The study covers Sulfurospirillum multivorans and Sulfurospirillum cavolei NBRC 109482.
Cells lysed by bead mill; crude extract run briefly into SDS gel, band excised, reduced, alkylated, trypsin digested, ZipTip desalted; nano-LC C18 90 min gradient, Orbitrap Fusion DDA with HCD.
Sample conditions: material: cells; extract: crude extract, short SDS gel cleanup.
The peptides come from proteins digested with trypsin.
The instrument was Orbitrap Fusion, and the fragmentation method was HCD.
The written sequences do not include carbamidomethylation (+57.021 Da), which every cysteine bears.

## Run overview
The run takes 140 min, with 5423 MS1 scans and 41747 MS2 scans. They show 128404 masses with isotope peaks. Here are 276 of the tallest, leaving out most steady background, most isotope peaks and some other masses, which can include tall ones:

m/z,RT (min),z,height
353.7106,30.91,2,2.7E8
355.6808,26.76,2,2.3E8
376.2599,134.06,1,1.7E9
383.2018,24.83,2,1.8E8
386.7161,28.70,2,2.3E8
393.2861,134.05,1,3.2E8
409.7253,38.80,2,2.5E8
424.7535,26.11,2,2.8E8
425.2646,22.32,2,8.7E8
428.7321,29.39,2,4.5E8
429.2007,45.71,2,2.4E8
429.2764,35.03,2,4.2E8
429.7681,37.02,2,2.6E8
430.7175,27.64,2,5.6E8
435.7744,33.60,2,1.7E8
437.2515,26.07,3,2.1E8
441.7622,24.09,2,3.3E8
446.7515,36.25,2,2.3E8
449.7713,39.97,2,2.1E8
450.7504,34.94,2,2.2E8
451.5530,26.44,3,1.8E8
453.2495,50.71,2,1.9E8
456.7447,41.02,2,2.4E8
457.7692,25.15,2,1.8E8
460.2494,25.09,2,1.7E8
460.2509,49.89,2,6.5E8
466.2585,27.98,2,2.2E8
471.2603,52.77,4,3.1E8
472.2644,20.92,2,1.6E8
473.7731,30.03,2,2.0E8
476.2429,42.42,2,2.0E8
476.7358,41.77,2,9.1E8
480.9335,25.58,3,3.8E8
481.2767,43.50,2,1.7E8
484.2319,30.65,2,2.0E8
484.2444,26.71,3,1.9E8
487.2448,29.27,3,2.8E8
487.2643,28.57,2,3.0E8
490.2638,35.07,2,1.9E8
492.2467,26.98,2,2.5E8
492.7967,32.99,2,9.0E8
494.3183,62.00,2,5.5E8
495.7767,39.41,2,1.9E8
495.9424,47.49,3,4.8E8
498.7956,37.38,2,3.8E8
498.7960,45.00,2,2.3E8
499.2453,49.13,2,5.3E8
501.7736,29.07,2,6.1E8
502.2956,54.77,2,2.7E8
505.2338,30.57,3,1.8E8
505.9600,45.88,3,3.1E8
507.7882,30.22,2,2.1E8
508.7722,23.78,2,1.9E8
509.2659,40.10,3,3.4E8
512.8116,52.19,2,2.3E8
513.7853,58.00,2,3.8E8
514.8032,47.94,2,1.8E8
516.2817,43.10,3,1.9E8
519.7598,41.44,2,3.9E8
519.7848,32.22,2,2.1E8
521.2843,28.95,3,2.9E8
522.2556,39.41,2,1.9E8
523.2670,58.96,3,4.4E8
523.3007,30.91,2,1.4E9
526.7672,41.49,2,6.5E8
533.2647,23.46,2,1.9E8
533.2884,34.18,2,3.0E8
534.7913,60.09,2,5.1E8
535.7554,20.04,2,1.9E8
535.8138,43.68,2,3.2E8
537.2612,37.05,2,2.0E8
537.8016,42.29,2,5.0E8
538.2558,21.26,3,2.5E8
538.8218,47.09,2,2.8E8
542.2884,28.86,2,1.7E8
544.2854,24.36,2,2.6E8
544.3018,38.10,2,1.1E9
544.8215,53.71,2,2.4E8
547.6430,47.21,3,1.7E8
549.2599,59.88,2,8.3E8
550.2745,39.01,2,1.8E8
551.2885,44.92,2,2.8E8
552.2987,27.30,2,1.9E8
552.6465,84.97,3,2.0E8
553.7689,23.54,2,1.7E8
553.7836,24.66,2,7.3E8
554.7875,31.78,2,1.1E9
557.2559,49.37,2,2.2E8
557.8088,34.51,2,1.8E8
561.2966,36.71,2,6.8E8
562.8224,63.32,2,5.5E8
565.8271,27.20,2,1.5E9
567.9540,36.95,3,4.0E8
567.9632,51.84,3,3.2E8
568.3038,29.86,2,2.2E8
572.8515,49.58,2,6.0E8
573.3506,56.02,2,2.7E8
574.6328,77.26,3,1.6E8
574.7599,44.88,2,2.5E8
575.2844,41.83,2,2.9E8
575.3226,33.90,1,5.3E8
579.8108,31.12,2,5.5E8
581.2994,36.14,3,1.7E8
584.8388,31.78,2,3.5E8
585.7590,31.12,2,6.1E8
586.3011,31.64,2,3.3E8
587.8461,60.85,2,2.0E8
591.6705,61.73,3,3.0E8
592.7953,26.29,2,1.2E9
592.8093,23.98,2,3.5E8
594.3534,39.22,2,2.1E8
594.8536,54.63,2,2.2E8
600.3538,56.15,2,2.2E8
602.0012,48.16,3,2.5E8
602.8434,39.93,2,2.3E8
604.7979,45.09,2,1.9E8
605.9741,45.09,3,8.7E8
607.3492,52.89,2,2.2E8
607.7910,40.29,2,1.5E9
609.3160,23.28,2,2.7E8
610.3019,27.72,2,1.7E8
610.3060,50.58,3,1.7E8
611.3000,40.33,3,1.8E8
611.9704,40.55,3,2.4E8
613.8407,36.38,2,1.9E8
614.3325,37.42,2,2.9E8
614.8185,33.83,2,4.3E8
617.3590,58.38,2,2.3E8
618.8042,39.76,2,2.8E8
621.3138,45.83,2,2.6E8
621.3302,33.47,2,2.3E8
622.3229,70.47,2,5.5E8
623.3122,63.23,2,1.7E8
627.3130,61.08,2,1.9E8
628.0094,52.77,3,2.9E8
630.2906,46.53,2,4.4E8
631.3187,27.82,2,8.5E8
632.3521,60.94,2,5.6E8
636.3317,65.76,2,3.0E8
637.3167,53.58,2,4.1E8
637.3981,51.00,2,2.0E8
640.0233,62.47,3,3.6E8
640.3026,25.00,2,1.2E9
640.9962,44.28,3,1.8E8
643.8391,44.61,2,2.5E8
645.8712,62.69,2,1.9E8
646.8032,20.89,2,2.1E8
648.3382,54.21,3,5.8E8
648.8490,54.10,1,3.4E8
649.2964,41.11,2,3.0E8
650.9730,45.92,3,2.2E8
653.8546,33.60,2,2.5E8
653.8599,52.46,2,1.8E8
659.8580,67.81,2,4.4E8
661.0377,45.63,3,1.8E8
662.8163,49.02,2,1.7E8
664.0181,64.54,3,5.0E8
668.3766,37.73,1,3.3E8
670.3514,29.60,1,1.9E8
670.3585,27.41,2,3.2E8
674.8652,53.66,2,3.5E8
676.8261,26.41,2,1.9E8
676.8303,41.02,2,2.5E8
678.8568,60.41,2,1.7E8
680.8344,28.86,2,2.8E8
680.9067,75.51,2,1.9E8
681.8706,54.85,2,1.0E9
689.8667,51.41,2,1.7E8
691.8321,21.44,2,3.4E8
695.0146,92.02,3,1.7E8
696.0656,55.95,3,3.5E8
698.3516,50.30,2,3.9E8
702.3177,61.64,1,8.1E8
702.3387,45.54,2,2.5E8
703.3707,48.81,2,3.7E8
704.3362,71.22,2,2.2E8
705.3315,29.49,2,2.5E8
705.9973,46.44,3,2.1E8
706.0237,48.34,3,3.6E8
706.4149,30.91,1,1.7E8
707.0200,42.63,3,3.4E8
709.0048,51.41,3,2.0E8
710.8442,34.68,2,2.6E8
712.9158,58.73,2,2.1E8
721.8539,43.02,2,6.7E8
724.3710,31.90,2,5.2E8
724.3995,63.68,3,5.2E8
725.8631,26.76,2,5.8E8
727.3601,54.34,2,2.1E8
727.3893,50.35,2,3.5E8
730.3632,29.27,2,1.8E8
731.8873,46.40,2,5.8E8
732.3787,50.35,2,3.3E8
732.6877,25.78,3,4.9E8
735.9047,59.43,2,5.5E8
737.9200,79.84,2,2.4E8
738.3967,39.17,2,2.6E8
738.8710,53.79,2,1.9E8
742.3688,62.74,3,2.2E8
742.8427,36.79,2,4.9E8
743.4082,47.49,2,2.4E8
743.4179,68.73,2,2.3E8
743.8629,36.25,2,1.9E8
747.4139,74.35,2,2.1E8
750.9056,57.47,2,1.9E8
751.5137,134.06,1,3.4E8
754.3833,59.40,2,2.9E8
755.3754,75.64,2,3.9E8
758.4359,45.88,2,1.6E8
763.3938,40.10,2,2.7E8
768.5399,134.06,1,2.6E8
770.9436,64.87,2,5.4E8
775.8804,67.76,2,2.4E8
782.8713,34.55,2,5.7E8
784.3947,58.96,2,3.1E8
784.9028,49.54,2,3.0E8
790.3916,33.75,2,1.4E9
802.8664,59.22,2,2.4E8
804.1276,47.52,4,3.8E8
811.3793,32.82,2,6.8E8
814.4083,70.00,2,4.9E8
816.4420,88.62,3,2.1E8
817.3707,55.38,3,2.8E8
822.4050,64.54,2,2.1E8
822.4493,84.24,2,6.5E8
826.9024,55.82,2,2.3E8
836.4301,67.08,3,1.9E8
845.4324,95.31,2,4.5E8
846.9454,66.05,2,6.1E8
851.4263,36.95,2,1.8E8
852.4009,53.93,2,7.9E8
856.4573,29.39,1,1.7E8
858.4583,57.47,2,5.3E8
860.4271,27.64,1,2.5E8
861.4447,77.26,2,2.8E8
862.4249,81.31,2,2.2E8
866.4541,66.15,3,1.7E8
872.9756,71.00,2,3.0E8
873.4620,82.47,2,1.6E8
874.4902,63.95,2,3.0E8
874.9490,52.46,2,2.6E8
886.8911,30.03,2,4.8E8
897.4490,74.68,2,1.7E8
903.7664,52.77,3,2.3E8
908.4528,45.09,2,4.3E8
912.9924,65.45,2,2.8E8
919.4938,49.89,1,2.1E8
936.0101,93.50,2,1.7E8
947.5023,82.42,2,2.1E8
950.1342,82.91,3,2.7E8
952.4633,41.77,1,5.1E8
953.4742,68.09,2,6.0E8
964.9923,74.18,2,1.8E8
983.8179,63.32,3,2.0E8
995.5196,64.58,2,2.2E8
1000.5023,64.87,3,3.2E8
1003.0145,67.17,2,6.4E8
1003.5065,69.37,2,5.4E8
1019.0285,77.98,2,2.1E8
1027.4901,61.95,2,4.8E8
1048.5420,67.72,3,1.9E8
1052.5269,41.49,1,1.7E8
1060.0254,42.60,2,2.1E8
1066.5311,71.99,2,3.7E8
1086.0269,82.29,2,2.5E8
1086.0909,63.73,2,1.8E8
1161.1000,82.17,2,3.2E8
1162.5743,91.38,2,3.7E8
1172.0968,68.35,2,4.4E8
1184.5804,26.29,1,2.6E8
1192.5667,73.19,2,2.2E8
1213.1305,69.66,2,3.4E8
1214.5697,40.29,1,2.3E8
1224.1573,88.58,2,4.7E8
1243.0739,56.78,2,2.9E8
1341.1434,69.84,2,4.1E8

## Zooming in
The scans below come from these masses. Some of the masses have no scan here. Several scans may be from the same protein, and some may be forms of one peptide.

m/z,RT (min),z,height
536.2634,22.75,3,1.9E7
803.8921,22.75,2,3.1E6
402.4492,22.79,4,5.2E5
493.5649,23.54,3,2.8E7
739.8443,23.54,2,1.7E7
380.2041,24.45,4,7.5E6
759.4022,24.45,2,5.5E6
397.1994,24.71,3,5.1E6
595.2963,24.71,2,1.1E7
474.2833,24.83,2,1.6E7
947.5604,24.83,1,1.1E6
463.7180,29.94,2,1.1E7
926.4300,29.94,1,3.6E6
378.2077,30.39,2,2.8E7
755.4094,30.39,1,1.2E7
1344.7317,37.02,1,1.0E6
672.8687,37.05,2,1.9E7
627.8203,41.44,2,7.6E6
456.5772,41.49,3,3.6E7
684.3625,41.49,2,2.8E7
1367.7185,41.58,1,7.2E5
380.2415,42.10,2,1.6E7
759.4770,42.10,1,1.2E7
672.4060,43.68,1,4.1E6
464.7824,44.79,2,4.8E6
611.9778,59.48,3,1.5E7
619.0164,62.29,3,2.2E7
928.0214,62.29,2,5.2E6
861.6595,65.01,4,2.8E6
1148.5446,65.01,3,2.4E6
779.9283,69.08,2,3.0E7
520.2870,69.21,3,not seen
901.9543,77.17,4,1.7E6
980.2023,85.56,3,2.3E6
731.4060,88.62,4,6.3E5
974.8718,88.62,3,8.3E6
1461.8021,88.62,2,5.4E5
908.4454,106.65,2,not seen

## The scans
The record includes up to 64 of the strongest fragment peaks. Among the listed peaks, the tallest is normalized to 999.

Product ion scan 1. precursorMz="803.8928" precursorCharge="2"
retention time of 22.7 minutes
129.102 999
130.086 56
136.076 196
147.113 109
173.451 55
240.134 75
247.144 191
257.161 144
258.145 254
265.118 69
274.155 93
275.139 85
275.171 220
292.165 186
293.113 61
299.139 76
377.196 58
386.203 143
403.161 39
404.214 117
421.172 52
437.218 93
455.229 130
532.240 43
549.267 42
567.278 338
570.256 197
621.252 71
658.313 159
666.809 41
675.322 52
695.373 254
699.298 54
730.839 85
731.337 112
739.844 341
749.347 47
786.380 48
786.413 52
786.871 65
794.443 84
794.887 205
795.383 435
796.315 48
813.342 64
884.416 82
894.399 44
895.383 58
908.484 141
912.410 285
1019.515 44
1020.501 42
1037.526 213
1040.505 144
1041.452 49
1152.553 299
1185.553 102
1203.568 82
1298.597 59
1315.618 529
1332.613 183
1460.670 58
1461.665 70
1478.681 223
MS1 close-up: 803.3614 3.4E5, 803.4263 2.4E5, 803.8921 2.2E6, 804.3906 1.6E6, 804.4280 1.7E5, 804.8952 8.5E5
Interpreted peaks:
y1: 147.113
y2: 275.171
y3: 404.214
y4: 567.278
y5: 695.373
y6: 794.443
y7: 908.484
y8: 1037.526
y9: 1152.553
y10: 1315.618
y10²⁺: 658.313
y11: 1478.681
y11²⁺: 739.844
b2: 292.165
b3: 455.229
b4: 570.256
b5: 699.298
b6: 813.342
b7: 912.410
b8: 1040.505
b9: 1203.568
b10: 1332.613
b10²⁺: 666.809
b11: 1460.670
b11²⁺: 730.839
y1-H2O: 129.102
y1-NH3: 130.086
y2-H2O: 257.161
y2-NH3: 258.145
y3-H2O: 386.203
y4-H2O: 549.267
y8-H2O: 1019.515
y8-NH3: 1020.501
y10-NH3: 1298.597
y11-NH3: 1461.665
y11-NH3²⁺: 731.337
b2-H2O: 274.155
b2-NH3: 275.139
b3-H2O: 437.218
b6-NH3: 796.315
b7-H2O: 894.399
b7-NH3: 895.383
b9-H2O: 1185.553
a7: 884.416
precursor-H2O²⁺: 794.887
precursor-NH3²⁺: 795.383
int(YE-CO): 265.118
int(YE): 293.113
int(YEQ-H2O): 403.161
int(YEQ): 421.172
Imm-Y: 136.076
Putative peptide: KYYDENVKYEQK
ID confidence: very strong, 99%

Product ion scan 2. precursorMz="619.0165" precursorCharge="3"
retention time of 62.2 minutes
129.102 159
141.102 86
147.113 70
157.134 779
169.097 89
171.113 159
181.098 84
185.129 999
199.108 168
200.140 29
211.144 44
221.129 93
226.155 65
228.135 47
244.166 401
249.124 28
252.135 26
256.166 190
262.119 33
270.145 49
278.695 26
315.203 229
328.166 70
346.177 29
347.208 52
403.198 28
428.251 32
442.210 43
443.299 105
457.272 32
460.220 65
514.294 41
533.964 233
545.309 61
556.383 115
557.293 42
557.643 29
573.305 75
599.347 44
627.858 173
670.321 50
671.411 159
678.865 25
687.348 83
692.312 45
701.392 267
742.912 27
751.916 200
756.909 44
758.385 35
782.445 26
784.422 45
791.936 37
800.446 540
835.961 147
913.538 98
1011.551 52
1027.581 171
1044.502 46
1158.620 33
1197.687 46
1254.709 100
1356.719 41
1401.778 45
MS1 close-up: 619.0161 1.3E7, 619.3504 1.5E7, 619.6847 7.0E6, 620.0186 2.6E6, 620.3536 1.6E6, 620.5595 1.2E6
Interpreted peaks:
y1: 147.113
y2: 244.166
y3: 315.203
y4: 443.299
y5: 556.383
y5²⁺: 278.695
y6: 671.411
y7: 800.446
y8: 913.538
y8²⁺: 457.272
y9: 1027.581
y9²⁺: 514.294
y11: 1197.687
y11²⁺: 599.347
y12: 1254.709
y12²⁺: 627.858
y13: 1401.778
y13²⁺: 701.392
y14²⁺: 751.916
y15³⁺: 533.964
y16²⁺: 835.961
y16³⁺: 557.643
b2: 185.129
b3: 256.166
y1-H2O: 129.102
y2-H2O: 226.155
y7-H2O: 782.445
y14-H2O²⁺: 742.912
y15-NH3²⁺: 791.936
a2: 157.134
int(AP-CO): 141.102
int(AP): 169.097
int(GI): 171.113
int(PT-H2O): 181.098
int(PT): 199.108
int(KA): 200.140
int(TF-CO): 221.129
int(IN): 228.135
int(TF): 249.124
int(APT-H2O): 252.135
int(FGG): 262.119
int(APT): 270.145
int(PTF-H2O): 328.166
int(PTF): 346.177
int(PTFG): 403.198
int(DIKA): 428.251
int(PTFGG): 460.220
int(PTFGGI): 573.305
Putative peptide: ALAPTFGGINLEDIKAPK
ID confidence: very strong, 99%

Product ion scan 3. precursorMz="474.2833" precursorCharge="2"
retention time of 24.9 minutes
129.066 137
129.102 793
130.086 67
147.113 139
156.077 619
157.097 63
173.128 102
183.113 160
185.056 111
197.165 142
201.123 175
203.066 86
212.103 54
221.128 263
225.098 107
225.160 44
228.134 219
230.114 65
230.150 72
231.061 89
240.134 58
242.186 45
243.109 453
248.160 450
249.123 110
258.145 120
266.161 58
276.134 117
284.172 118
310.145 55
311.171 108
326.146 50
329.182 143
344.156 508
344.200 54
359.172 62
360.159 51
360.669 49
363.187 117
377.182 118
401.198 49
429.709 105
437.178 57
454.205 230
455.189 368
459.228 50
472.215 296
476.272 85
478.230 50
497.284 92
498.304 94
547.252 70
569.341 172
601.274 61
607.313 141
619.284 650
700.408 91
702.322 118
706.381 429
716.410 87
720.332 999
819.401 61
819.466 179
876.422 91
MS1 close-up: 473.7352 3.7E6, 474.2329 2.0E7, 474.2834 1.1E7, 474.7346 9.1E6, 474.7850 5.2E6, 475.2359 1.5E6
Interpreted peaks:
y1: 147.113
y2: 248.160
y3: 363.187
y4: 476.272
y5: 607.313
y6: 706.381
y7: 819.466
b2: 242.186
b6: 700.408
y1-H2O: 129.102
y1-NH3: 130.086
y2-H2O: 230.150
b2-NH3: 225.160
Putative peptide: KIVMIDTK
ID confidence: very strong, 99%

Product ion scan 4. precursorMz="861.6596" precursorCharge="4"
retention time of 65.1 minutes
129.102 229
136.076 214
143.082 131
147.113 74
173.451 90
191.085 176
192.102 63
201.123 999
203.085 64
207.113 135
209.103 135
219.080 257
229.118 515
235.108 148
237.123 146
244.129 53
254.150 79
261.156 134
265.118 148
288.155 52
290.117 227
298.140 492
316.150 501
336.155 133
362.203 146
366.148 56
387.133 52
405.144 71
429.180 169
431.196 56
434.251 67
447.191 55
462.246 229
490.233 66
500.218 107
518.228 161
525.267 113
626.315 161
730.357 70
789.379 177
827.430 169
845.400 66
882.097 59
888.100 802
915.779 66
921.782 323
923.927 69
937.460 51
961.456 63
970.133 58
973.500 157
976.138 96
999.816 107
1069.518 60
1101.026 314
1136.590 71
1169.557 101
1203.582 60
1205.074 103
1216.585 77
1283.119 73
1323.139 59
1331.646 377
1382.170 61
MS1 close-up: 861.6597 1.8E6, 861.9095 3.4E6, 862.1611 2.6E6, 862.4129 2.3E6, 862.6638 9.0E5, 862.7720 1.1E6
Interpreted peaks:
y1: 147.113
y2: 261.156
y3: 362.203
y4: 525.267
y5: 626.315
y6: 789.379
y8: 973.500
y10: 1216.585
y12²⁺: 730.357
y18²⁺: 1101.026
y19²⁺: 1169.557
y20²⁺: 1205.074
y22²⁺: 1283.119
y23²⁺: 1331.646
y23³⁺: 888.100
y24²⁺: 1382.170
y24³⁺: 921.782
y25³⁺: 976.138
y26³⁺: 999.816
b2: 229.118
b3: 316.150
b4: 447.191
b5: 518.228
y1-H2O: 129.102
y2-NH3: 244.129
y23-NH3²⁺: 1323.139
b3-H2O: 298.140
b4-H2O: 429.180
b5-H2O: 500.218
a2: 201.123
a3: 288.155
a5: 490.233
int(SM-CO): 191.085
int(MA): 203.085
int(AY-CO): 207.113
int(AH): 209.103
int(SM): 219.080
int(AY): 235.108
int(YT-CO): 237.123
int(PGV): 254.150
int(YT): 265.118
int(SMA): 290.117
int(AYT): 336.155
int(MAY): 366.148
int(PGVAH): 462.246
Imm-Y: 136.076
Putative peptide: DLSMAYTPGVAHPCLEIEKDNELAYTYTNK
ID confidence: very strong, 99%

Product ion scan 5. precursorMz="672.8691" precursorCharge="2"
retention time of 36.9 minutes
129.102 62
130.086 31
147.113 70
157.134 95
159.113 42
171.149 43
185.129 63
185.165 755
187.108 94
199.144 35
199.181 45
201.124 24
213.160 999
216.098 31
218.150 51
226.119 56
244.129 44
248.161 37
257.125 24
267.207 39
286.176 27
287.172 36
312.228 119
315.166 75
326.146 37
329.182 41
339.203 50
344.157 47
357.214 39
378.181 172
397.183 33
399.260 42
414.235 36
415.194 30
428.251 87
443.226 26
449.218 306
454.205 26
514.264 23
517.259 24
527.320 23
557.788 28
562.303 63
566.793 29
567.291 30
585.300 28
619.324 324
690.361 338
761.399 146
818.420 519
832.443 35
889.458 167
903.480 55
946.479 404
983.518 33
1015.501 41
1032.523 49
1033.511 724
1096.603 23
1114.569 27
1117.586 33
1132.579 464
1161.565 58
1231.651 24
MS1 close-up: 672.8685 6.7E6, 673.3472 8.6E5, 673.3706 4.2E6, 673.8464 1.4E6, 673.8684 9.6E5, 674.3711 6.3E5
Interpreted peaks:
y1: 147.113
y2: 218.150
y3: 378.181
y4: 449.218
y5: 562.303
y6: 619.324
y7: 690.361
y8: 761.399
y9: 818.420
y10: 889.458
y11: 946.479
y12: 1033.511
y12²⁺: 517.259
y13: 1132.579
y13²⁺: 566.793
y14: 1231.651
b2: 213.160
b3: 312.228
b4: 399.260
b6: 527.320
y1-H2O: 129.102
y1-NH3: 130.086
y2-NH3: 201.124
y12-H2O: 1015.501
y13-H2O: 1114.569
y13-H2O²⁺: 557.788
a2: 185.165
int(VS-CO): 159.113
int(VV-CO): 171.149
int(VS): 187.108
int(VV): 199.144
int(SGA): 216.098
int(VSG-H2O): 226.119
int(VSG): 244.129
int(GAGA): 257.125
int(VVS): 286.176
int(VSGA): 315.166
y13²⁺ 13C: 567.291
Putative peptide: IVVSGAGAAGIACAK
ID confidence: very strong, 99%
Another precursor seems to contribute: ALEEANTELEVK, 2+, precursor 673.35. Ions: b2 185.129, y7 832.443, y8 903.480, y9 1032.523, y10 1161.565

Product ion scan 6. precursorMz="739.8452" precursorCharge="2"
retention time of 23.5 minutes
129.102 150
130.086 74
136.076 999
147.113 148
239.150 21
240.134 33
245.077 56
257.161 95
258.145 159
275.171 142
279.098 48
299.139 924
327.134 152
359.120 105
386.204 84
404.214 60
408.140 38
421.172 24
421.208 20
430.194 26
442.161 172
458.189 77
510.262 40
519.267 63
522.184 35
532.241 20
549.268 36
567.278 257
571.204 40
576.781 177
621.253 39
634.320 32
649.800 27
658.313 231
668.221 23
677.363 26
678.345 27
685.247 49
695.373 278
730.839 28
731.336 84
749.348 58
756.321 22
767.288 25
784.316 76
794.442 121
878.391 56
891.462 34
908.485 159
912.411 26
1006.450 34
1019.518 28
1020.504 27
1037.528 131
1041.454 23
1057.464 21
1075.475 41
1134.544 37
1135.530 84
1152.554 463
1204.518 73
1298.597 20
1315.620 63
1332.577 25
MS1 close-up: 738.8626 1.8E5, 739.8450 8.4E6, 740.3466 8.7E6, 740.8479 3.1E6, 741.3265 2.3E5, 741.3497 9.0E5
Against scan 1, this peptide measures about 128.10 Da lighter. Recurring here: that scan's y4, y5, y6, y7, y8, y9, y10 and y10²⁺. Shifted by that mass: scan 1's b3 to 327.134 (b2 here), b4 to 442.161 (b3 here), b5 to 571.204 (b4 here), b6 to 685.247 (b5 here), b7 to 784.316 (b6 here).
Interpreted peaks:
y1: 147.113
y2: 275.171
y3: 404.214
y4: 567.278
y5: 695.373
y6: 794.442
y7: 908.485
y8: 1037.528
y8²⁺: 519.267
y9: 1152.554
y9²⁺: 576.781
y10: 1315.620
y10²⁺: 658.313
b2: 327.134
b3: 442.161
b4: 571.204
b5: 685.247
b6: 784.316
b7: 912.411
b8: 1075.475
b9: 1204.518
b10: 1332.577
y1-H2O: 129.102
y1-NH3: 130.086
y2-H2O: 257.161
y2-NH3: 258.145
y3-H2O: 386.204
y4-H2O: 549.268
y5-H2O: 677.363
y5-NH3: 678.345
y7-NH3: 891.462
y8-H2O: 1019.518
y8-NH3: 1020.504
y8-H2O²⁺: 510.262
y9-H2O: 1134.544
y9-NH3: 1135.530
y10-NH3: 1298.597
y10-NH3²⁺: 649.800
b5-NH3: 668.221
b6-NH3: 767.288
b8-H2O: 1057.464
a2: 299.139
a6: 756.321
precursor-H2O²⁺: 730.839
precursor-NH3²⁺: 731.336
int(DE): 245.077
int(YD): 279.098
int(DEN): 359.120
int(YDE): 408.140
int(YEQ): 421.172
int(KYE): 421.208
int(DENV): 458.189
int(YDEN): 522.184
Imm-Y: 136.076
Putative peptide: YYDENVKYEQK
ID confidence: very strong, 99%

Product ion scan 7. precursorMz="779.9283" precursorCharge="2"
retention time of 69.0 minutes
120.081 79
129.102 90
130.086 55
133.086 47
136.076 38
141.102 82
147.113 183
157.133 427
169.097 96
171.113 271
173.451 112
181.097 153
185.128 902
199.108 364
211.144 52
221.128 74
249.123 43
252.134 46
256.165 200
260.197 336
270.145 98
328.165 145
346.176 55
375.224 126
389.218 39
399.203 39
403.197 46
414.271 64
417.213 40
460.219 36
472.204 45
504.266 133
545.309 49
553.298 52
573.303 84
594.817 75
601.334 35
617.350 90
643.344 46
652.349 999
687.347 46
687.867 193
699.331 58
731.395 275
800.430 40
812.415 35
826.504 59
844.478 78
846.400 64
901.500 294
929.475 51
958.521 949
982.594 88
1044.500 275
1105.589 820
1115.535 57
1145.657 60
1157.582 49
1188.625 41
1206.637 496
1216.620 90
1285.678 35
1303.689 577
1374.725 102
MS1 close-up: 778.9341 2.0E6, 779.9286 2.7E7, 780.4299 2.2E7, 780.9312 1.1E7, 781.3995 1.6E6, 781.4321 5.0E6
Compared with scan 2, the neutral mass is about 296.19 Da lighter. Recurring here: scan 2's b2, b3 and y1. Moved by the same mass: that scan's y5 to 260.197 (y2 here), y6 to 375.224 (y3 here), y7 to 504.266 (y4 here), y8 to 617.350 (y5 here), y9 to 731.395 (y6 here).
Interpreted peaks:
y1: 147.113
y2: 260.197
y3: 375.224
y4: 504.266
y5: 617.350
y6: 731.395
y7: 844.478
y8: 901.500
y9: 958.521
y10: 1105.589
y10²⁺: 553.298
y11: 1206.637
y12: 1303.689
y12²⁺: 652.349
y13: 1374.725
y13²⁺: 687.867
b2: 185.128
b3: 256.165
b6: 601.334
y1-H2O: 129.102
y1-NH3: 130.086
y11-H2O: 1188.625
y11-H2O²⁺: 594.817
y12-H2O: 1285.678
y12-H2O²⁺: 643.344
a2: 157.133
int(AP-CO): 141.102
int(AP): 169.097
int(GI): 171.113
int(PT-H2O): 181.097
int(PT): 199.108
int(TF-CO): 221.128
int(TF): 249.123
int(APT-H2O): 252.134
int(APT): 270.145
int(PTF-H2O): 328.165
int(PTF): 346.176
int(PTFG): 403.197
int(APTF): 417.213
int(PTFGG): 460.219
int(NLED): 472.204
int(PTFGGI): 573.303
Imm-F: 120.081
Putative peptide: ALAPTFGGINLEDIK
ID confidence: very strong, 99%

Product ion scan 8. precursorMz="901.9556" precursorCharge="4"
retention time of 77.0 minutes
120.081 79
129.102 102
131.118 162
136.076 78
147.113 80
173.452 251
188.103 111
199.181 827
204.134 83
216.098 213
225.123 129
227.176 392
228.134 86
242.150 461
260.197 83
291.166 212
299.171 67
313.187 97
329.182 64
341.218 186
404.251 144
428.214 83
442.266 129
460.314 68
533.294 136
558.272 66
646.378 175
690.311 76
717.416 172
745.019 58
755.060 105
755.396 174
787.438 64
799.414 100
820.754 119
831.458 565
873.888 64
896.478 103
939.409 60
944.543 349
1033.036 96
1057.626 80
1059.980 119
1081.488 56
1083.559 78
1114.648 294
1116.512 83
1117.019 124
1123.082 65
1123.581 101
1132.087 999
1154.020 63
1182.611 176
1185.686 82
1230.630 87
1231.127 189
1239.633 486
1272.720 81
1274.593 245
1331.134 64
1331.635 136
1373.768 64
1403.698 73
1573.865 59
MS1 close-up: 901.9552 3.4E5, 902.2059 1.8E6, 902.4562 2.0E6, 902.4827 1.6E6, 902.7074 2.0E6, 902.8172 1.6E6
Interpreted peaks:
y1: 147.113
y2: 204.134
y3: 291.166
y4: 404.251
y5: 533.294
y6: 646.378
y7: 717.416
y8: 831.458
y9: 944.543
y10: 1057.626
y11: 1114.648
y12: 1185.686
y13: 1272.720
y14: 1373.768
y27²⁺: 1403.698
b2: 242.150
b3: 313.187
b7: 799.414
b19²⁺: 1059.980
b24²⁺: 1274.593
b25²⁺: 1331.134
y1-H2O: 129.102
b2-NH3: 225.123
int(SAG): 216.098
int(INA): 299.171
int(SAGL): 329.182
int(LIN): 341.218
int(NALE): 428.214
b25²⁺ 13C: 1331.635
Putative peptide: LQACVNIPVMHDDQHGTAMITSAGLINALEISGK
ID confidence: very strong, 99%

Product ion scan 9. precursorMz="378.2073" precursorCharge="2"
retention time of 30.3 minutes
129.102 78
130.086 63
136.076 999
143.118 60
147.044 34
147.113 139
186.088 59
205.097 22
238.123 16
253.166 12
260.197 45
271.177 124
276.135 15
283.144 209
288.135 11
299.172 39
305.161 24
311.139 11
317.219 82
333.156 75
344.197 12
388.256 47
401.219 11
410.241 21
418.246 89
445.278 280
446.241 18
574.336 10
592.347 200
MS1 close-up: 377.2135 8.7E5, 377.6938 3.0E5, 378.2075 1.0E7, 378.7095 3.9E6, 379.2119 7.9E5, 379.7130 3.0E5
Interpreted peaks:
y1: 147.113
y2: 260.197
y3: 317.219
y4: 388.256
y5: 445.278
y6: 592.347
b2: 311.139
y1-H2O: 129.102
y1-NH3: 130.086
a2: 283.144
int(GAG): 186.088
int(FG): 205.097
int(FGA): 276.135
int(GAGI): 299.172
int(FGAG): 333.156
Imm-Y: 136.076
Putative peptide: YFGAGIK
ID confidence: very strong, 99%

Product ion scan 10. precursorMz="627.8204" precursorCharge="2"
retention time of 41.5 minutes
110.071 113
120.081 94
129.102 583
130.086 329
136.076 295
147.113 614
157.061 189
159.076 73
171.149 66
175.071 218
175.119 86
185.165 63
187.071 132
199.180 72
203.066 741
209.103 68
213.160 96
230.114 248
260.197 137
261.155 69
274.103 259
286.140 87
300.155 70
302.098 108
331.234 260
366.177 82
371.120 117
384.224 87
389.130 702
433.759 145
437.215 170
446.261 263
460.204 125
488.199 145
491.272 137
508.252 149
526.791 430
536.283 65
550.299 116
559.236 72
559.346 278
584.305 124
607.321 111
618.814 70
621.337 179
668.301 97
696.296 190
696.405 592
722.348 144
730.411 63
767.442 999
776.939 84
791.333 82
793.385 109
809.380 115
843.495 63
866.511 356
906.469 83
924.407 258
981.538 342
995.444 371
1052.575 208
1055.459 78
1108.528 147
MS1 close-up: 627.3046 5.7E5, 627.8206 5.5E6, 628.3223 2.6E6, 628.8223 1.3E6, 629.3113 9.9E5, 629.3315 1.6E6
Interpreted peaks:
y1: 147.113
y2: 260.197
y3: 331.234
y4: 446.261
y5: 559.346
y6: 696.405
y7: 767.442
y7²⁺: 384.224
y8: 866.511
y8²⁺: 433.759
y9: 981.538
y9²⁺: 491.272
y10: 1052.575
y10²⁺: 526.791
y11²⁺: 584.305
b2: 203.066
b3: 274.103
b4: 389.130
b5: 488.199
b6: 559.236
b7: 696.296
b8: 809.380
b9: 924.407
b10: 995.444
b11: 1108.528
y1-H2O: 129.102
y1-NH3: 130.086
b4-H2O: 371.120
a2: 175.071
a5: 460.204
a7: 668.301
precursor-H2O²⁺: 618.814
int(DA-CO): 159.076
int(DA): 187.071
int(AH): 209.103
int(ADV): 286.140
int(IDA): 300.155
int(DAD): 302.098
int(HID): 366.177
int(AHID): 437.215
Imm-H: 110.071
Putative peptide: SDADVAHIDALK
ID confidence: very strong, 99%

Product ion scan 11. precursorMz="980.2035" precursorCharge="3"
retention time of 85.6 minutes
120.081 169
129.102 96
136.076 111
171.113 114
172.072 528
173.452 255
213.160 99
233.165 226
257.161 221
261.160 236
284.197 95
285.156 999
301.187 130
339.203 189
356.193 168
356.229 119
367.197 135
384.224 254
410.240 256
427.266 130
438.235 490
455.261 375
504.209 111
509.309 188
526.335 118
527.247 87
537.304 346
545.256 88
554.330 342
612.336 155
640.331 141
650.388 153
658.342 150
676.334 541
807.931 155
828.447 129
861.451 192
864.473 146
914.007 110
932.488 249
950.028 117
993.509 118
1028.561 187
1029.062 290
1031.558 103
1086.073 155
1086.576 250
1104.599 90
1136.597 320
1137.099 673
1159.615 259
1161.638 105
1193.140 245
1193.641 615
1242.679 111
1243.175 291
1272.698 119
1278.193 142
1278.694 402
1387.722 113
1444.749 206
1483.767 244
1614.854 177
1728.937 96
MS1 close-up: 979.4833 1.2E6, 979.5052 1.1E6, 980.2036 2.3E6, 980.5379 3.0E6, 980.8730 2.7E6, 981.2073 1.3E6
Interpreted peaks:
y6: 676.334
y8: 861.451
y9: 932.488
y10: 1031.558
y12: 1159.615
y13: 1272.698
y14: 1387.722
y15: 1444.749
y17: 1614.854
y17²⁺: 807.931
y18²⁺: 864.473
y19²⁺: 914.007
y22²⁺: 1028.561
y23²⁺: 1086.073
y24²⁺: 1136.597
y25²⁺: 1193.140
y26²⁺: 1242.679
y27²⁺: 1278.193
b2: 172.072
b3: 285.156
b4: 384.224
b5: 455.261
b6: 554.330
y1-H2O: 129.102
y6-CH4SO: 612.336
y24-CH4SO²⁺: 1104.599
b4-NH3: 367.197
b5-NH3: 438.235
b6-NH3: 537.304
b7-NH3: 650.388
a3: 257.161
a4: 356.229
a5: 427.266
a6: 526.335
int(VA): 171.113
int(LV): 213.160
int(LVA): 284.197
y22²⁺ 13C: 1029.062
y23²⁺ 13C: 1086.576
y24²⁺ 13C: 1137.099
y25²⁺ 13C: 1193.641
y26²⁺ 13C: 1243.175
y27²⁺ 13C: 1278.694
Putative peptide: GNLVAVITDGTAVLGLGDIGAVAGKPVM[+15.9949]EGK
ID confidence: very strong, 98%

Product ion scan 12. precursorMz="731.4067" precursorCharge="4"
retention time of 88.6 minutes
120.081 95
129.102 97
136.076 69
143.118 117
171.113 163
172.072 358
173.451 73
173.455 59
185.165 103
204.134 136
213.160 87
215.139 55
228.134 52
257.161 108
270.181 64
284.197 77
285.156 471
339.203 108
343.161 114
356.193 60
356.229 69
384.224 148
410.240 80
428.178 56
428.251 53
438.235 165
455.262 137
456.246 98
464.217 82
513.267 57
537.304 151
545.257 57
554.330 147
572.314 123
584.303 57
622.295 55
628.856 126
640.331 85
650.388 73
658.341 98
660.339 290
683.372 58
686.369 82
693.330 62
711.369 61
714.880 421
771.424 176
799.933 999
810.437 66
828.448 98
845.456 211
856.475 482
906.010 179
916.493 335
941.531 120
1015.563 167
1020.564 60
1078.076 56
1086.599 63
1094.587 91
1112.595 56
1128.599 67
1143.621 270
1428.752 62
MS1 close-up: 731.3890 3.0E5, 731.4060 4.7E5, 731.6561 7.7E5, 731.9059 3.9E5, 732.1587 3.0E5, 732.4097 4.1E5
Against scan 11, this peptide measures about 15.99 Da lighter. Shared peaks include scan 11's b2, b3, b4, b5 and b6. Shifted by that mass: scan 11's y6 to 660.339, y8 to 845.456, y9 to 916.493, y10 to 1015.563, y12 to 1143.621.
Interpreted peaks:
y2: 204.134
y4: 464.217
y6: 660.339
y8: 845.456
y9: 916.493
y10: 1015.563
y11: 1086.599
y12: 1143.621
y12²⁺: 572.314
y13²⁺: 628.856
y14²⁺: 686.369
y15: 1428.752
y15²⁺: 714.880
y16²⁺: 771.424
y17²⁺: 799.933
y18²⁺: 856.475
y19²⁺: 906.010
y20²⁺: 941.531
y22²⁺: 1020.564
y23²⁺: 1078.076
y24²⁺: 1128.599
b2: 172.072
b3: 285.156
b4: 384.224
b5: 455.262
b6: 554.330
b12: 1112.595
y1-H2O: 129.102
b5-NH3: 438.235
b6-NH3: 537.304
b7-NH3: 650.388
b12-H2O: 1094.587
a3: 257.161
a4: 356.229
int(VA-CO): 143.118
int(VA): 171.113
int(LV-CO): 185.165
int(LV): 213.160
int(IT): 215.139
int(NL): 228.134
int(VAV): 270.181
int(LVA): 284.197
int(GLGD): 343.161
Putative peptide: GNLVAVITDGTAVLGLGDIGAVAGKPVMEGK
ID confidence: very strong, 99%

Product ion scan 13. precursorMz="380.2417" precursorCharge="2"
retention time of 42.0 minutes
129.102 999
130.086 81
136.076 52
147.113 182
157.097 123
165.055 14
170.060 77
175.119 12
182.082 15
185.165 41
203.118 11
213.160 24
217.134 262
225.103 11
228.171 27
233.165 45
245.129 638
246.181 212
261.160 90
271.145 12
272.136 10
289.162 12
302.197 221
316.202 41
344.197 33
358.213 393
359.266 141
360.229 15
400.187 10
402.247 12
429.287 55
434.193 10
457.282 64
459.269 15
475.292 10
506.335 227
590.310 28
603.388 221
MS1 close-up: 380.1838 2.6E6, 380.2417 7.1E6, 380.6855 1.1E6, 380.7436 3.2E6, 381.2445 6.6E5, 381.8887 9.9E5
Interpreted peaks:
y1: 147.113
y2: 246.181
y3: 359.266
y4: 506.335
y5: 603.388
y5²⁺: 302.197
b2: 157.097
y1-NH3: 130.086
y2-H2O: 228.171
a2: 129.102
int(IV-CO): 185.165
int(IV): 213.160
int(PF-CO): 217.134
int(FI-CO): 233.165
int(PF): 245.129
int(FI): 261.160
int(VPF): 344.197
int(PFI): 358.213
int(FIV): 360.229
int(VPFI): 457.282
Putative peptide: GVPFIVK
ID confidence: strong, 95%

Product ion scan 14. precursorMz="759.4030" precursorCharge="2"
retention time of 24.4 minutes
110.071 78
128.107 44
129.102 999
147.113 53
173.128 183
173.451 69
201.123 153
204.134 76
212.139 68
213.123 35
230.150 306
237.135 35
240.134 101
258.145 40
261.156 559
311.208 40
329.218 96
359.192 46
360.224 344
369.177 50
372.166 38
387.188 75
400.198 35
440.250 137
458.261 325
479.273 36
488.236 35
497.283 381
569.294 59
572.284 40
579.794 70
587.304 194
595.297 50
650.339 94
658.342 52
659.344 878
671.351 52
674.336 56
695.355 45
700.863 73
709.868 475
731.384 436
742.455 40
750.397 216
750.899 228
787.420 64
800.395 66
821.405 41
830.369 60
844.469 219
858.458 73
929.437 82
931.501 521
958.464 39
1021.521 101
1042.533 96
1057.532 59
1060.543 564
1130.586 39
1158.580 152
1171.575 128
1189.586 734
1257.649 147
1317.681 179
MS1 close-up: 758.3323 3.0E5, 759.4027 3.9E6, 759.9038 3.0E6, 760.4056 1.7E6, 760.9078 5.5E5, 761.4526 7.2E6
Interpreted peaks:
y1: 147.113
y2: 204.134
y3: 261.156
y4: 360.224
y5: 497.283
y7: 731.384
y8: 844.469
y9: 931.501
y10: 1060.543
y11: 1189.586
y11²⁺: 595.297
y12: 1317.681
y12²⁺: 659.344
y13²⁺: 709.868
b2: 201.123
b3: 329.218
b4: 458.261
b5: 587.304
b6: 674.336
b7: 787.420
b8: 858.458
b9: 1021.521
b10: 1158.580
b10²⁺: 579.794
b11: 1257.649
y1-H2O: 129.102
y10-H2O: 1042.533
y11-H2O: 1171.575
y12-H2O²⁺: 650.339
y13-H2O²⁺: 700.863
b3-H2O: 311.208
b4-H2O: 440.250
b5-H2O: 569.294
a2: 173.128
a10: 1130.586
precursor-H2O²⁺: 750.397
int(TK-H2O): 212.139
int(TK): 230.150
int(HV): 237.135
int(KE-H2O): 240.134
int(KE): 258.145
int(TKE): 359.192
int(KEE-H2O): 369.177
int(AYH): 372.166
int(KEE): 387.188
int(YHV): 400.198
int(TKEE): 488.236
Imm-H: 110.071
precursor-H2O²⁺ 13C: 750.899
Putative peptide: VTKEESLAYHVGGK
ID confidence: very strong, 99%

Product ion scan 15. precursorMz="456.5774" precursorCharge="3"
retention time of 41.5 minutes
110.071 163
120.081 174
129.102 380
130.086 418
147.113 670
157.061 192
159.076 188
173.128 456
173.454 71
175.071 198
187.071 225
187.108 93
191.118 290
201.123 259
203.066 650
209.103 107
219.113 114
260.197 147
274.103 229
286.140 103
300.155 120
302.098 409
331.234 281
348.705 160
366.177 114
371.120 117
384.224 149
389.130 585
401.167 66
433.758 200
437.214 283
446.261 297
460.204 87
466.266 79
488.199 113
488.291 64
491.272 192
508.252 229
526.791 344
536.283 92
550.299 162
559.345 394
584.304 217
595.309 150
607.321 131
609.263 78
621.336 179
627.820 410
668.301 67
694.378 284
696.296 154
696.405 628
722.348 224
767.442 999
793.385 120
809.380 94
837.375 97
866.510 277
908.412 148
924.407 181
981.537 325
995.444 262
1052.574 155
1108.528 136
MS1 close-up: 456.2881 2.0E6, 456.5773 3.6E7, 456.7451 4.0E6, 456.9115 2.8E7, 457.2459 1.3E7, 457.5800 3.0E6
Against scan 10, the neutral mass is about 113.08 Da heavier. Shared peaks include that scan's y7²⁺, y8, y8²⁺, y9, y9²⁺, y10, y10²⁺ and y11²⁺. Moved by the same mass: scan 10's b7 to 809.380 (b8 here), b10 to 1108.528 (b11 here).
Interpreted peaks:
y1: 147.113
y2: 260.197
y3: 331.234
y4: 446.261
y5: 559.345
y6: 696.405
y6²⁺: 348.705
y7: 767.442
y7²⁺: 384.224
y8: 866.510
y8²⁺: 433.758
y9: 981.537
y9²⁺: 491.272
y10: 1052.574
y10²⁺: 526.791
y11²⁺: 584.304
y12²⁺: 627.820
b2: 201.123
b8: 809.380
b11: 1108.528
y1-H2O: 129.102
y1-NH3: 130.086
a2: 173.128
int(DA-CO): 159.076
int(SD-CO): 175.071
int(DA): 187.071
int(SD): 203.066
int(AH): 209.103
int(SDA): 274.103
int(ADV): 286.140
int(IDA): 300.155
int(DAD): 302.098
int(HID): 366.177
int(SDAD): 389.130
int(DADV): 401.167
int(AHID): 437.214
Imm-H: 110.071
Putative peptide: ISDADVAHIDALK
ID confidence: very strong, 99%

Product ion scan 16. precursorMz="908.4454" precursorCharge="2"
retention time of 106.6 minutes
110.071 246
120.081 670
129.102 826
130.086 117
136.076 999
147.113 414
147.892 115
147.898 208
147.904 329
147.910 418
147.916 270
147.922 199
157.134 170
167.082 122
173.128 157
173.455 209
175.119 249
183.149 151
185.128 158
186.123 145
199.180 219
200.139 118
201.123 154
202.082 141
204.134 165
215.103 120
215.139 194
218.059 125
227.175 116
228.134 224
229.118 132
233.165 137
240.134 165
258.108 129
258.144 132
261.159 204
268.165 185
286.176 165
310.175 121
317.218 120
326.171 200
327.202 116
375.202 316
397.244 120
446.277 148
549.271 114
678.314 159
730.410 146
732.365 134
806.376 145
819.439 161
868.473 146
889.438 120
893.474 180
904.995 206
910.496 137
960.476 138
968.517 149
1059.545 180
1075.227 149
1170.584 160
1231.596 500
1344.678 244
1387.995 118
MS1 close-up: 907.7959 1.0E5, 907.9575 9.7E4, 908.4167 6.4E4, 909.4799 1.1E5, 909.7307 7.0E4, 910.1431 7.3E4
Interpreted peaks: -
Putative peptide: not identified

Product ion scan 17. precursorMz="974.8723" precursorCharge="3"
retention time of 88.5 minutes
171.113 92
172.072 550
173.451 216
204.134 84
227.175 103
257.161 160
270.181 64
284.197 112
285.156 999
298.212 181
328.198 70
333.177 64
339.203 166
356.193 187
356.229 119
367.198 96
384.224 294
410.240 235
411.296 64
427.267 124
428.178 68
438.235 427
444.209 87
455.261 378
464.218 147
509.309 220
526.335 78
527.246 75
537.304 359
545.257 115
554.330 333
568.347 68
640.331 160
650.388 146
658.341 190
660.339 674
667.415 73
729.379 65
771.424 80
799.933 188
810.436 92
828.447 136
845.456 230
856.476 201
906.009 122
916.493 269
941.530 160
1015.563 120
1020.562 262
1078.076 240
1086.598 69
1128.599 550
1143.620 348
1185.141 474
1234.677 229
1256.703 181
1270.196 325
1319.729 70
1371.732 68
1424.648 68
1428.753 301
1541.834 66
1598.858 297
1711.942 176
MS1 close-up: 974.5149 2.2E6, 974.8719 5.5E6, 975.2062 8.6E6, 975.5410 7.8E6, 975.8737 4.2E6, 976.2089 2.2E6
The same neutral mass as scan 12, in a different charge state and at about the same time. Shared peaks include that scan's y16²⁺, y17²⁺, y18²⁺, y19²⁺, y20²⁺, y22²⁺, y23²⁺ and y24²⁺.
Interpreted peaks:
y2: 204.134
y3: 333.177
y4: 464.218
y6: 660.339
y8: 845.456
y9: 916.493
y10: 1015.563
y11: 1086.598
y12: 1143.620
y13: 1256.703
y14: 1371.732
y15: 1428.753
y16: 1541.834
y16²⁺: 771.424
y17: 1598.858
y17²⁺: 799.933
y18: 1711.942
y18²⁺: 856.476
y19²⁺: 906.009
y20²⁺: 941.530
y22²⁺: 1020.562
y23²⁺: 1078.076
y24²⁺: 1128.599
y25²⁺: 1185.141
y26²⁺: 1234.677
y27²⁺: 1270.196
y28²⁺: 1319.729
b2: 172.072
b3: 285.156
b4: 384.224
b5: 455.261
b6: 554.330
b7: 667.415
b4-NH3: 367.198
b5-NH3: 438.235
b6-NH3: 537.304
b7-NH3: 650.388
a3: 257.161
a4: 356.229
a5: 427.267
a6: 526.335
int(VA): 171.113
int(VAV): 270.181
int(LVA): 284.197
Putative peptide: GNLVAVITDGTAVLGLGDIGAVAGKPVMEGK
ID confidence: very strong, 98%

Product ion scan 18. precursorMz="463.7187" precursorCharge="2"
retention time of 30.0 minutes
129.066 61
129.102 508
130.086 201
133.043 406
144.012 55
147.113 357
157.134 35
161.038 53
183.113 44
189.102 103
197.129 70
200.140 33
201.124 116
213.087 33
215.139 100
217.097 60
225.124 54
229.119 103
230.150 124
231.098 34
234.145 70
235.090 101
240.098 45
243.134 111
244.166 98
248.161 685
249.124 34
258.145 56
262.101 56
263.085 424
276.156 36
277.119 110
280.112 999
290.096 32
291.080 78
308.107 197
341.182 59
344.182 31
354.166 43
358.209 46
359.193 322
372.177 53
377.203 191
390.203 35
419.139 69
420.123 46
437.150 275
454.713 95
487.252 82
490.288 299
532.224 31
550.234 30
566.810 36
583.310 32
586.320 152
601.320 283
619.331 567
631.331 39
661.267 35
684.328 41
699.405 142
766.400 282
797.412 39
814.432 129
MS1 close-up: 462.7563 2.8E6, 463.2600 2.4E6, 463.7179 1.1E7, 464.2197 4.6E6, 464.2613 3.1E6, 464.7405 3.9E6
Interpreted peaks:
y1: 147.113
y2: 248.161
y3: 377.203
y4: 490.288
y5: 619.331
y6: 766.400
b2: 308.107
b3: 437.150
b4: 550.234
y1-H2O: 129.102
y1-NH3: 130.086
y2-H2O: 230.150
y3-H2O: 359.193
y5-H2O: 601.320
b2-H2O: 290.096
b3-H2O: 419.139
b4-H2O: 532.224
b5-H2O: 661.267
a1: 133.043
a2: 280.112
precursor-H2O²⁺: 454.713
int(ET-H2O): 213.087
int(EI-CO): 215.139
int(EI-H2O): 225.124
int(ET): 231.098
int(EI): 243.134
int(FE-CO): 249.124
int(FE): 277.119
int(IET): 344.182
int(EIE-H2O): 354.166
int(EIE): 372.177
int(FEI): 390.203
Putative peptide: CFEIETK
ID confidence: very strong, 99%

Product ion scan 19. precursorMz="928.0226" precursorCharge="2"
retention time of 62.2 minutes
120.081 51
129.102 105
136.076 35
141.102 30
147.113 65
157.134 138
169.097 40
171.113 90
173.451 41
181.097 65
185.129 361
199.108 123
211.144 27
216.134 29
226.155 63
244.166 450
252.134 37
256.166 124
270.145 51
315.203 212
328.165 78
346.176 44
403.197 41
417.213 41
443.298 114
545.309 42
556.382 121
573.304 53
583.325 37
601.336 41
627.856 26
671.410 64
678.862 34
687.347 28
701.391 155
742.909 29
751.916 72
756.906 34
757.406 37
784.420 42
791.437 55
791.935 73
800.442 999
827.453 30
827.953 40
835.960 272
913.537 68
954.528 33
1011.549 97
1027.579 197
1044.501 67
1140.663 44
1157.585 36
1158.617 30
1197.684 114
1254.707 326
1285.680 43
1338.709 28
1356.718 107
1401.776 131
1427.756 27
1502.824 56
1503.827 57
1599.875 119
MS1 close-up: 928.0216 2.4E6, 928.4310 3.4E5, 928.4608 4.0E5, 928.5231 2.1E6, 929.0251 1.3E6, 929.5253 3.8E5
The same neutral mass as scan 2, at another charge and at about the same time. Recurring here: scan 2's y9, y11, y12, y12²⁺, y13, y13²⁺, y14²⁺ and y16²⁺.
Interpreted peaks:
y1: 147.113
y2: 244.166
y3: 315.203
y4: 443.298
y5: 556.382
y6: 671.410
y8: 913.537
y9: 1027.579
y10: 1140.663
y11: 1197.684
y12: 1254.707
y12²⁺: 627.856
y13: 1401.776
y13²⁺: 701.391
y14: 1502.824
y14²⁺: 751.916
y15: 1599.875
y16²⁺: 835.960
b2: 185.129
b3: 256.166
b6: 601.336
y1-H2O: 129.102
y2-H2O: 226.155
y14-H2O²⁺: 742.909
y15-H2O²⁺: 791.437
y15-NH3²⁺: 791.935
y16-NH3²⁺: 827.453
b6-H2O: 583.325
a2: 157.134
int(AP-CO): 141.102
int(AP): 169.097
int(GI): 171.113
int(PT-H2O): 181.097
int(PT): 199.108
int(APT-H2O): 252.134
int(APT): 270.145
int(PTF-H2O): 328.165
int(PTF): 346.176
int(PTFG): 403.197
int(APTF): 417.213
int(PTFGGI): 573.304
Imm-F: 120.081
y16-NH3²⁺ 13C: 827.953
y14 13C: 1503.827
Putative peptide: ALAPTFGGINLEDIKAPK
ID confidence: very strong, 98%

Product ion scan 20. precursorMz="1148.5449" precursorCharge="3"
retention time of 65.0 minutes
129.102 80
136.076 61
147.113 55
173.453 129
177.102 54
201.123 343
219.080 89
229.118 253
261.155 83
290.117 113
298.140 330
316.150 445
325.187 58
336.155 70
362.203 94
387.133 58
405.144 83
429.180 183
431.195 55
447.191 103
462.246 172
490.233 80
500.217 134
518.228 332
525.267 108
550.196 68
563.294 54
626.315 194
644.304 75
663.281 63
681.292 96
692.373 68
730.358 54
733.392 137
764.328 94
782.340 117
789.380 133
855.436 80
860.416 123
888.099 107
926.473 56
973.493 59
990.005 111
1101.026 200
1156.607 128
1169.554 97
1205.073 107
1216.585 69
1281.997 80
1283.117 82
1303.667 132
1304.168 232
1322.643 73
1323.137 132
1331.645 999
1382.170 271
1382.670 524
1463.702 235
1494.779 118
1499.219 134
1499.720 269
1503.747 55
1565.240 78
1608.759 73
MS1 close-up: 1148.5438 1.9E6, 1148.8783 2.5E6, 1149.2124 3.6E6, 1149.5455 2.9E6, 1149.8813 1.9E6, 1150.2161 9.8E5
Same neutral mass as scan 4, in a different charge state and at about the same time. The peaks in common include that scan's y10, y12²⁺, y18²⁺, y19²⁺, y20²⁺, y22²⁺, y23²⁺ and y24²⁺.
Interpreted peaks:
y1: 147.113
y2: 261.155
y3: 362.203
y4: 525.267
y5: 626.315
y6: 789.380
y7: 860.416
y8: 973.493
y10: 1216.585
y12²⁺: 730.358
y18²⁺: 1101.026
y19²⁺: 1169.554
y20²⁺: 1205.073
y22²⁺: 1283.117
y23²⁺: 1331.645
y24²⁺: 1382.170
y25²⁺: 1463.702
y26²⁺: 1499.219
b2: 229.118
b3: 316.150
b4: 447.191
b5: 518.228
b6: 681.292
b7: 782.340
y1-H2O: 129.102
y23-NH3²⁺: 1323.137
b3-H2O: 298.140
b4-H2O: 429.180
b5-H2O: 500.217
b6-H2O: 663.281
b7-H2O: 764.328
a2: 201.123
a5: 490.233
int(SM): 219.080
int(SMA): 290.117
int(PGVA): 325.187
int(AYT): 336.155
int(PGVAH): 462.246
Imm-Y: 136.076
y24²⁺ 13C: 1382.670
y26²⁺ 13C: 1499.720
Putative peptide: DLSMAYTPGVAHPCLEIEKDNELAYTYTNK
ID confidence: very strong, 99%

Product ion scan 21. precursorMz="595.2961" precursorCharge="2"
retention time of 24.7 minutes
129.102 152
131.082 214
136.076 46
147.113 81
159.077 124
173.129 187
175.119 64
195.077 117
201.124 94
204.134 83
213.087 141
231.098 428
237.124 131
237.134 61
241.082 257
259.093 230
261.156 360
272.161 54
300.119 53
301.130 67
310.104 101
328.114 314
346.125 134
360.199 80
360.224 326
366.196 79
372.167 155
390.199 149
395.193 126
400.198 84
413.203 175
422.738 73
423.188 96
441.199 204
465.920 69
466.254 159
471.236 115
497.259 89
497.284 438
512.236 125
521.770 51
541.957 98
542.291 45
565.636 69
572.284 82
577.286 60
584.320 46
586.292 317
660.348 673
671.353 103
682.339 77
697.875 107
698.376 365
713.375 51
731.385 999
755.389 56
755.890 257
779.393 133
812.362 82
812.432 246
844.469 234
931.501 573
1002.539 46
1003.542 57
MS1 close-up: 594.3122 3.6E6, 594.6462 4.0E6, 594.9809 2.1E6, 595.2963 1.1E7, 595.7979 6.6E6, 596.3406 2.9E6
Compared with scan 14, the neutral mass is about 328.21 Da lighter. Shared peaks include scan 14's y1, y2, y3, y4, y5, y7, y8 and y9. Shifted by that mass: scan 14's b5 to 259.093 (b2 here), b6 to 346.125 (b3 here).
Interpreted peaks:
y1: 147.113
y2: 204.134
y3: 261.156
y4: 360.224
y5: 497.284
y6: 660.348
y7: 731.385
y7²⁺: 366.196
y8: 844.469
y8²⁺: 422.738
y9: 931.501
y9²⁺: 466.254
b2: 259.093
b3: 346.125
y1-H2O: 129.102
y10-H2O²⁺: 521.770
b2-H2O: 241.082
b3-H2O: 328.114
b4-H2O: 441.199
b5-H2O: 512.236
b7-H2O: 812.362
a2: 231.098
precursor-H2O²⁺: 586.292
int(SL-CO): 173.129
int(SL): 201.124
int(HV): 237.134
int(SLA): 272.161
int(YH): 301.130
int(AYH): 372.167
int(YHV): 400.198
int(AYHV): 471.236
Imm-Y: 136.076
Putative peptide: EESLAYHVGGK
ID confidence: very strong, 99%

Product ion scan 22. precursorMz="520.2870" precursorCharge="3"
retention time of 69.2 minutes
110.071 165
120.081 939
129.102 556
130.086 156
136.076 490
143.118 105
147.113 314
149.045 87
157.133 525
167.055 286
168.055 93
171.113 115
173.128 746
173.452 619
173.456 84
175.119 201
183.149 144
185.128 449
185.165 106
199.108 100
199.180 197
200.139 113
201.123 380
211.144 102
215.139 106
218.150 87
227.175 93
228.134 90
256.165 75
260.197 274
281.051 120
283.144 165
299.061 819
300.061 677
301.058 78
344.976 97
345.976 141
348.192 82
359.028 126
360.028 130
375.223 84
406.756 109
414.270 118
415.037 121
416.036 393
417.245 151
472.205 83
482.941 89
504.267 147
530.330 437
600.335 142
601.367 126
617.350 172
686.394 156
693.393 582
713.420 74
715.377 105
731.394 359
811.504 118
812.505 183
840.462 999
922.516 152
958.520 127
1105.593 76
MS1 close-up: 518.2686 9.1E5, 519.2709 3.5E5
Same neutral mass as scan 7, at another charge and at about the same time. Recurring here: that scan's y1, y2, y3, y4, y5, y6, y9 and y10.
Interpreted peaks:
y1: 147.113
y2: 260.197
y3: 375.223
y4: 504.267
y5: 617.350
y6: 731.394
y9: 958.520
y10: 1105.593
b2: 185.128
b3: 256.165
b8: 715.377
y1-H2O: 129.102
y1-NH3: 130.086
a2: 157.133
int(GGI): 228.134
int(NLED): 472.205
Imm-F: 120.081
Putative peptide: ALAPTFGGINLEDIK
ID confidence: very strong, 99%

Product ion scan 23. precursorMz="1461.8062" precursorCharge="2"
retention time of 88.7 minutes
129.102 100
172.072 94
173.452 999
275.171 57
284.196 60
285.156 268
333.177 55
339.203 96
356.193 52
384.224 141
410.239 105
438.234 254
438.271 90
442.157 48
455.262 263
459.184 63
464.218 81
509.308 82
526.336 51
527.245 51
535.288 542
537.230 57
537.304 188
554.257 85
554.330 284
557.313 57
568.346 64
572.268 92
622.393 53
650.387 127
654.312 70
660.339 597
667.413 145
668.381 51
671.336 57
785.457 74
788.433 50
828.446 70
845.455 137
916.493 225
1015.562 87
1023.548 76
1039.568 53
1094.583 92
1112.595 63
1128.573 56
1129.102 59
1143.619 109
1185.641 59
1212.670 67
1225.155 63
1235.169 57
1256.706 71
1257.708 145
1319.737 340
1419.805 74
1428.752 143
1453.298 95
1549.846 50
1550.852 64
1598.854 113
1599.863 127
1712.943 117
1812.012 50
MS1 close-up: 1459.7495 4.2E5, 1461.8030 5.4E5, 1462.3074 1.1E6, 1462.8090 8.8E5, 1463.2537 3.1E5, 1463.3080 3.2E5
The same neutral mass as scan 12, at another charge and at about the same time. Shared peaks include scan 12's b12, y4, y6, y8, y9, y10, y12 and y15.
Interpreted peaks:
y3: 333.177
y4: 464.218
y6: 660.339
y7: 788.433
y8: 845.455
y9: 916.493
y10: 1015.562
y12: 1143.619
y13: 1256.706
y15: 1428.752
y17: 1598.854
y28²⁺: 1319.737
b2: 172.072
b3: 285.156
b4: 384.224
b5: 455.262
b6: 554.330
b7: 667.413
b12: 1112.595
y1-H2O: 129.102
b5-NH3: 438.234
b6-NH3: 537.304
b7-NH3: 650.387
b11-H2O: 1023.548
b12-H2O: 1094.583
a6: 526.336
precursor-NH3²⁺: 1453.298
int(LVA): 284.196
y17 13C: 1599.863
Putative peptide: GNLVAVITDGTAVLGLGDIGAVAGKPVMEGK
ID confidence: very strong, 98%

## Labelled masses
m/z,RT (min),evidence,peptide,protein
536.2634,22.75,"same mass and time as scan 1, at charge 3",KYYDENVKYEQK,Periplasmic thioredoxin domain-containing protein (A0AA86AP81)
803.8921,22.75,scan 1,KYYDENVKYEQK,Periplasmic thioredoxin domain-containing protein (A0AA86AP81)
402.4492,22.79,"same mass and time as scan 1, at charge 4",KYYDENVKYEQK,Periplasmic thioredoxin domain-containing protein (A0AA86AP81)
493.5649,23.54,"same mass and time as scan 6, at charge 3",YYDENVKYEQK,Periplasmic thioredoxin domain-containing protein (A0AA86AP81)
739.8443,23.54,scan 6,YYDENVKYEQK,Periplasmic thioredoxin domain-containing protein (A0AA86AP81)
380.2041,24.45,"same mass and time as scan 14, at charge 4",VTKEESLAYHVGGK,maeB
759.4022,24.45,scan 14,VTKEESLAYHVGGK,maeB
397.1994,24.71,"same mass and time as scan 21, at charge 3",EESLAYHVGGK,maeB
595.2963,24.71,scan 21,EESLAYHVGGK,maeB
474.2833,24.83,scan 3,KIVMIDTK,maeB
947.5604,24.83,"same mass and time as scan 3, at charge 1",KIVMIDTK,maeB
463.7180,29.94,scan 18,CFEIETK,maeB
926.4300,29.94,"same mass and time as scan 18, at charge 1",CFEIETK,maeB
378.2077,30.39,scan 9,YFGAGIK,Periplasmic thioredoxin domain-containing protein (A0AA86AP81)
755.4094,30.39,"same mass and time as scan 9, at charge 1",YFGAGIK,Periplasmic thioredoxin domain-containing protein (A0AA86AP81)
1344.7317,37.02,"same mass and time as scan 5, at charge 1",IVVSGAGAAGIACAK,maeB
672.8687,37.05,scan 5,IVVSGAGAAGIACAK,maeB
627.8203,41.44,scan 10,SDADVAHIDALK,Periplasmic thioredoxin domain-containing protein (A0AA86AP81)
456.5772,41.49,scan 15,ISDADVAHIDALK,Periplasmic thioredoxin domain-containing protein (A0AA86AP81)
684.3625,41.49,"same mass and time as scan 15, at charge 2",ISDADVAHIDALK,Periplasmic thioredoxin domain-containing protein (A0AA86AP81)
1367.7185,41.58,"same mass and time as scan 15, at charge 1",ISDADVAHIDALK,Periplasmic thioredoxin domain-containing protein (A0AA86AP81)
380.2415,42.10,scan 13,GVPFIVK,Periplasmic thioredoxin domain-containing protein (A0AA86AP81)
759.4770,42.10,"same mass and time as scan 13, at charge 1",GVPFIVK,Periplasmic thioredoxin domain-containing protein (A0AA86AP81)
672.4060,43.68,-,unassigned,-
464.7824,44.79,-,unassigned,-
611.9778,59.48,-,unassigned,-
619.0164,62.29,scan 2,ALAPTFGGINLEDIKAPK,maeB
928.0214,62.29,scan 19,ALAPTFGGINLEDIKAPK,maeB
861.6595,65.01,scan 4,DLSMAYTPGVAHPCLEIEKDNELAYTYTNK,maeB
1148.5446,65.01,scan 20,DLSMAYTPGVAHPCLEIEKDNELAYTYTNK,maeB
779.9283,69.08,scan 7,ALAPTFGGINLEDIK,maeB
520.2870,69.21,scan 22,ALAPTFGGINLEDIK,maeB
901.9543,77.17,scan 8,LQACVNIPVMHDDQHGTAMITSAGLINALEISGK,maeB
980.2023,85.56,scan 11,GNLVAVITDGTAVLGLGDIGAVAGKPVM[+15.9949]EGK,maeB
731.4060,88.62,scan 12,GNLVAVITDGTAVLGLGDIGAVAGKPVMEGK,maeB
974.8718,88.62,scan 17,GNLVAVITDGTAVLGLGDIGAVAGKPVMEGK,maeB
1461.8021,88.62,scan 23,GNLVAVITDGTAVLGLGDIGAVAGKPVMEGK,maeB
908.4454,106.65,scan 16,unassigned,-

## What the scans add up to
- Scans 1, 6, 9, 10, 13 and 15: 6 peptides of Periplasmic thioredoxin domain-containing protein (SMUL_2918, A0AA86AP81). These scans cover residues 193-217 and 220-233 of its 239 residues.
- Scans 2, 3, 4, 5, 7, 8, 11, 12, 14, 17, 18, 19, 20, 21, 22 and 23: 10 peptides of NADP-dependent malic enzyme (maeB, A0AA86AQ67). These scans cover residues 7-20, 34-94, 125-183, 190-204 and 213-220 of its 425 residues.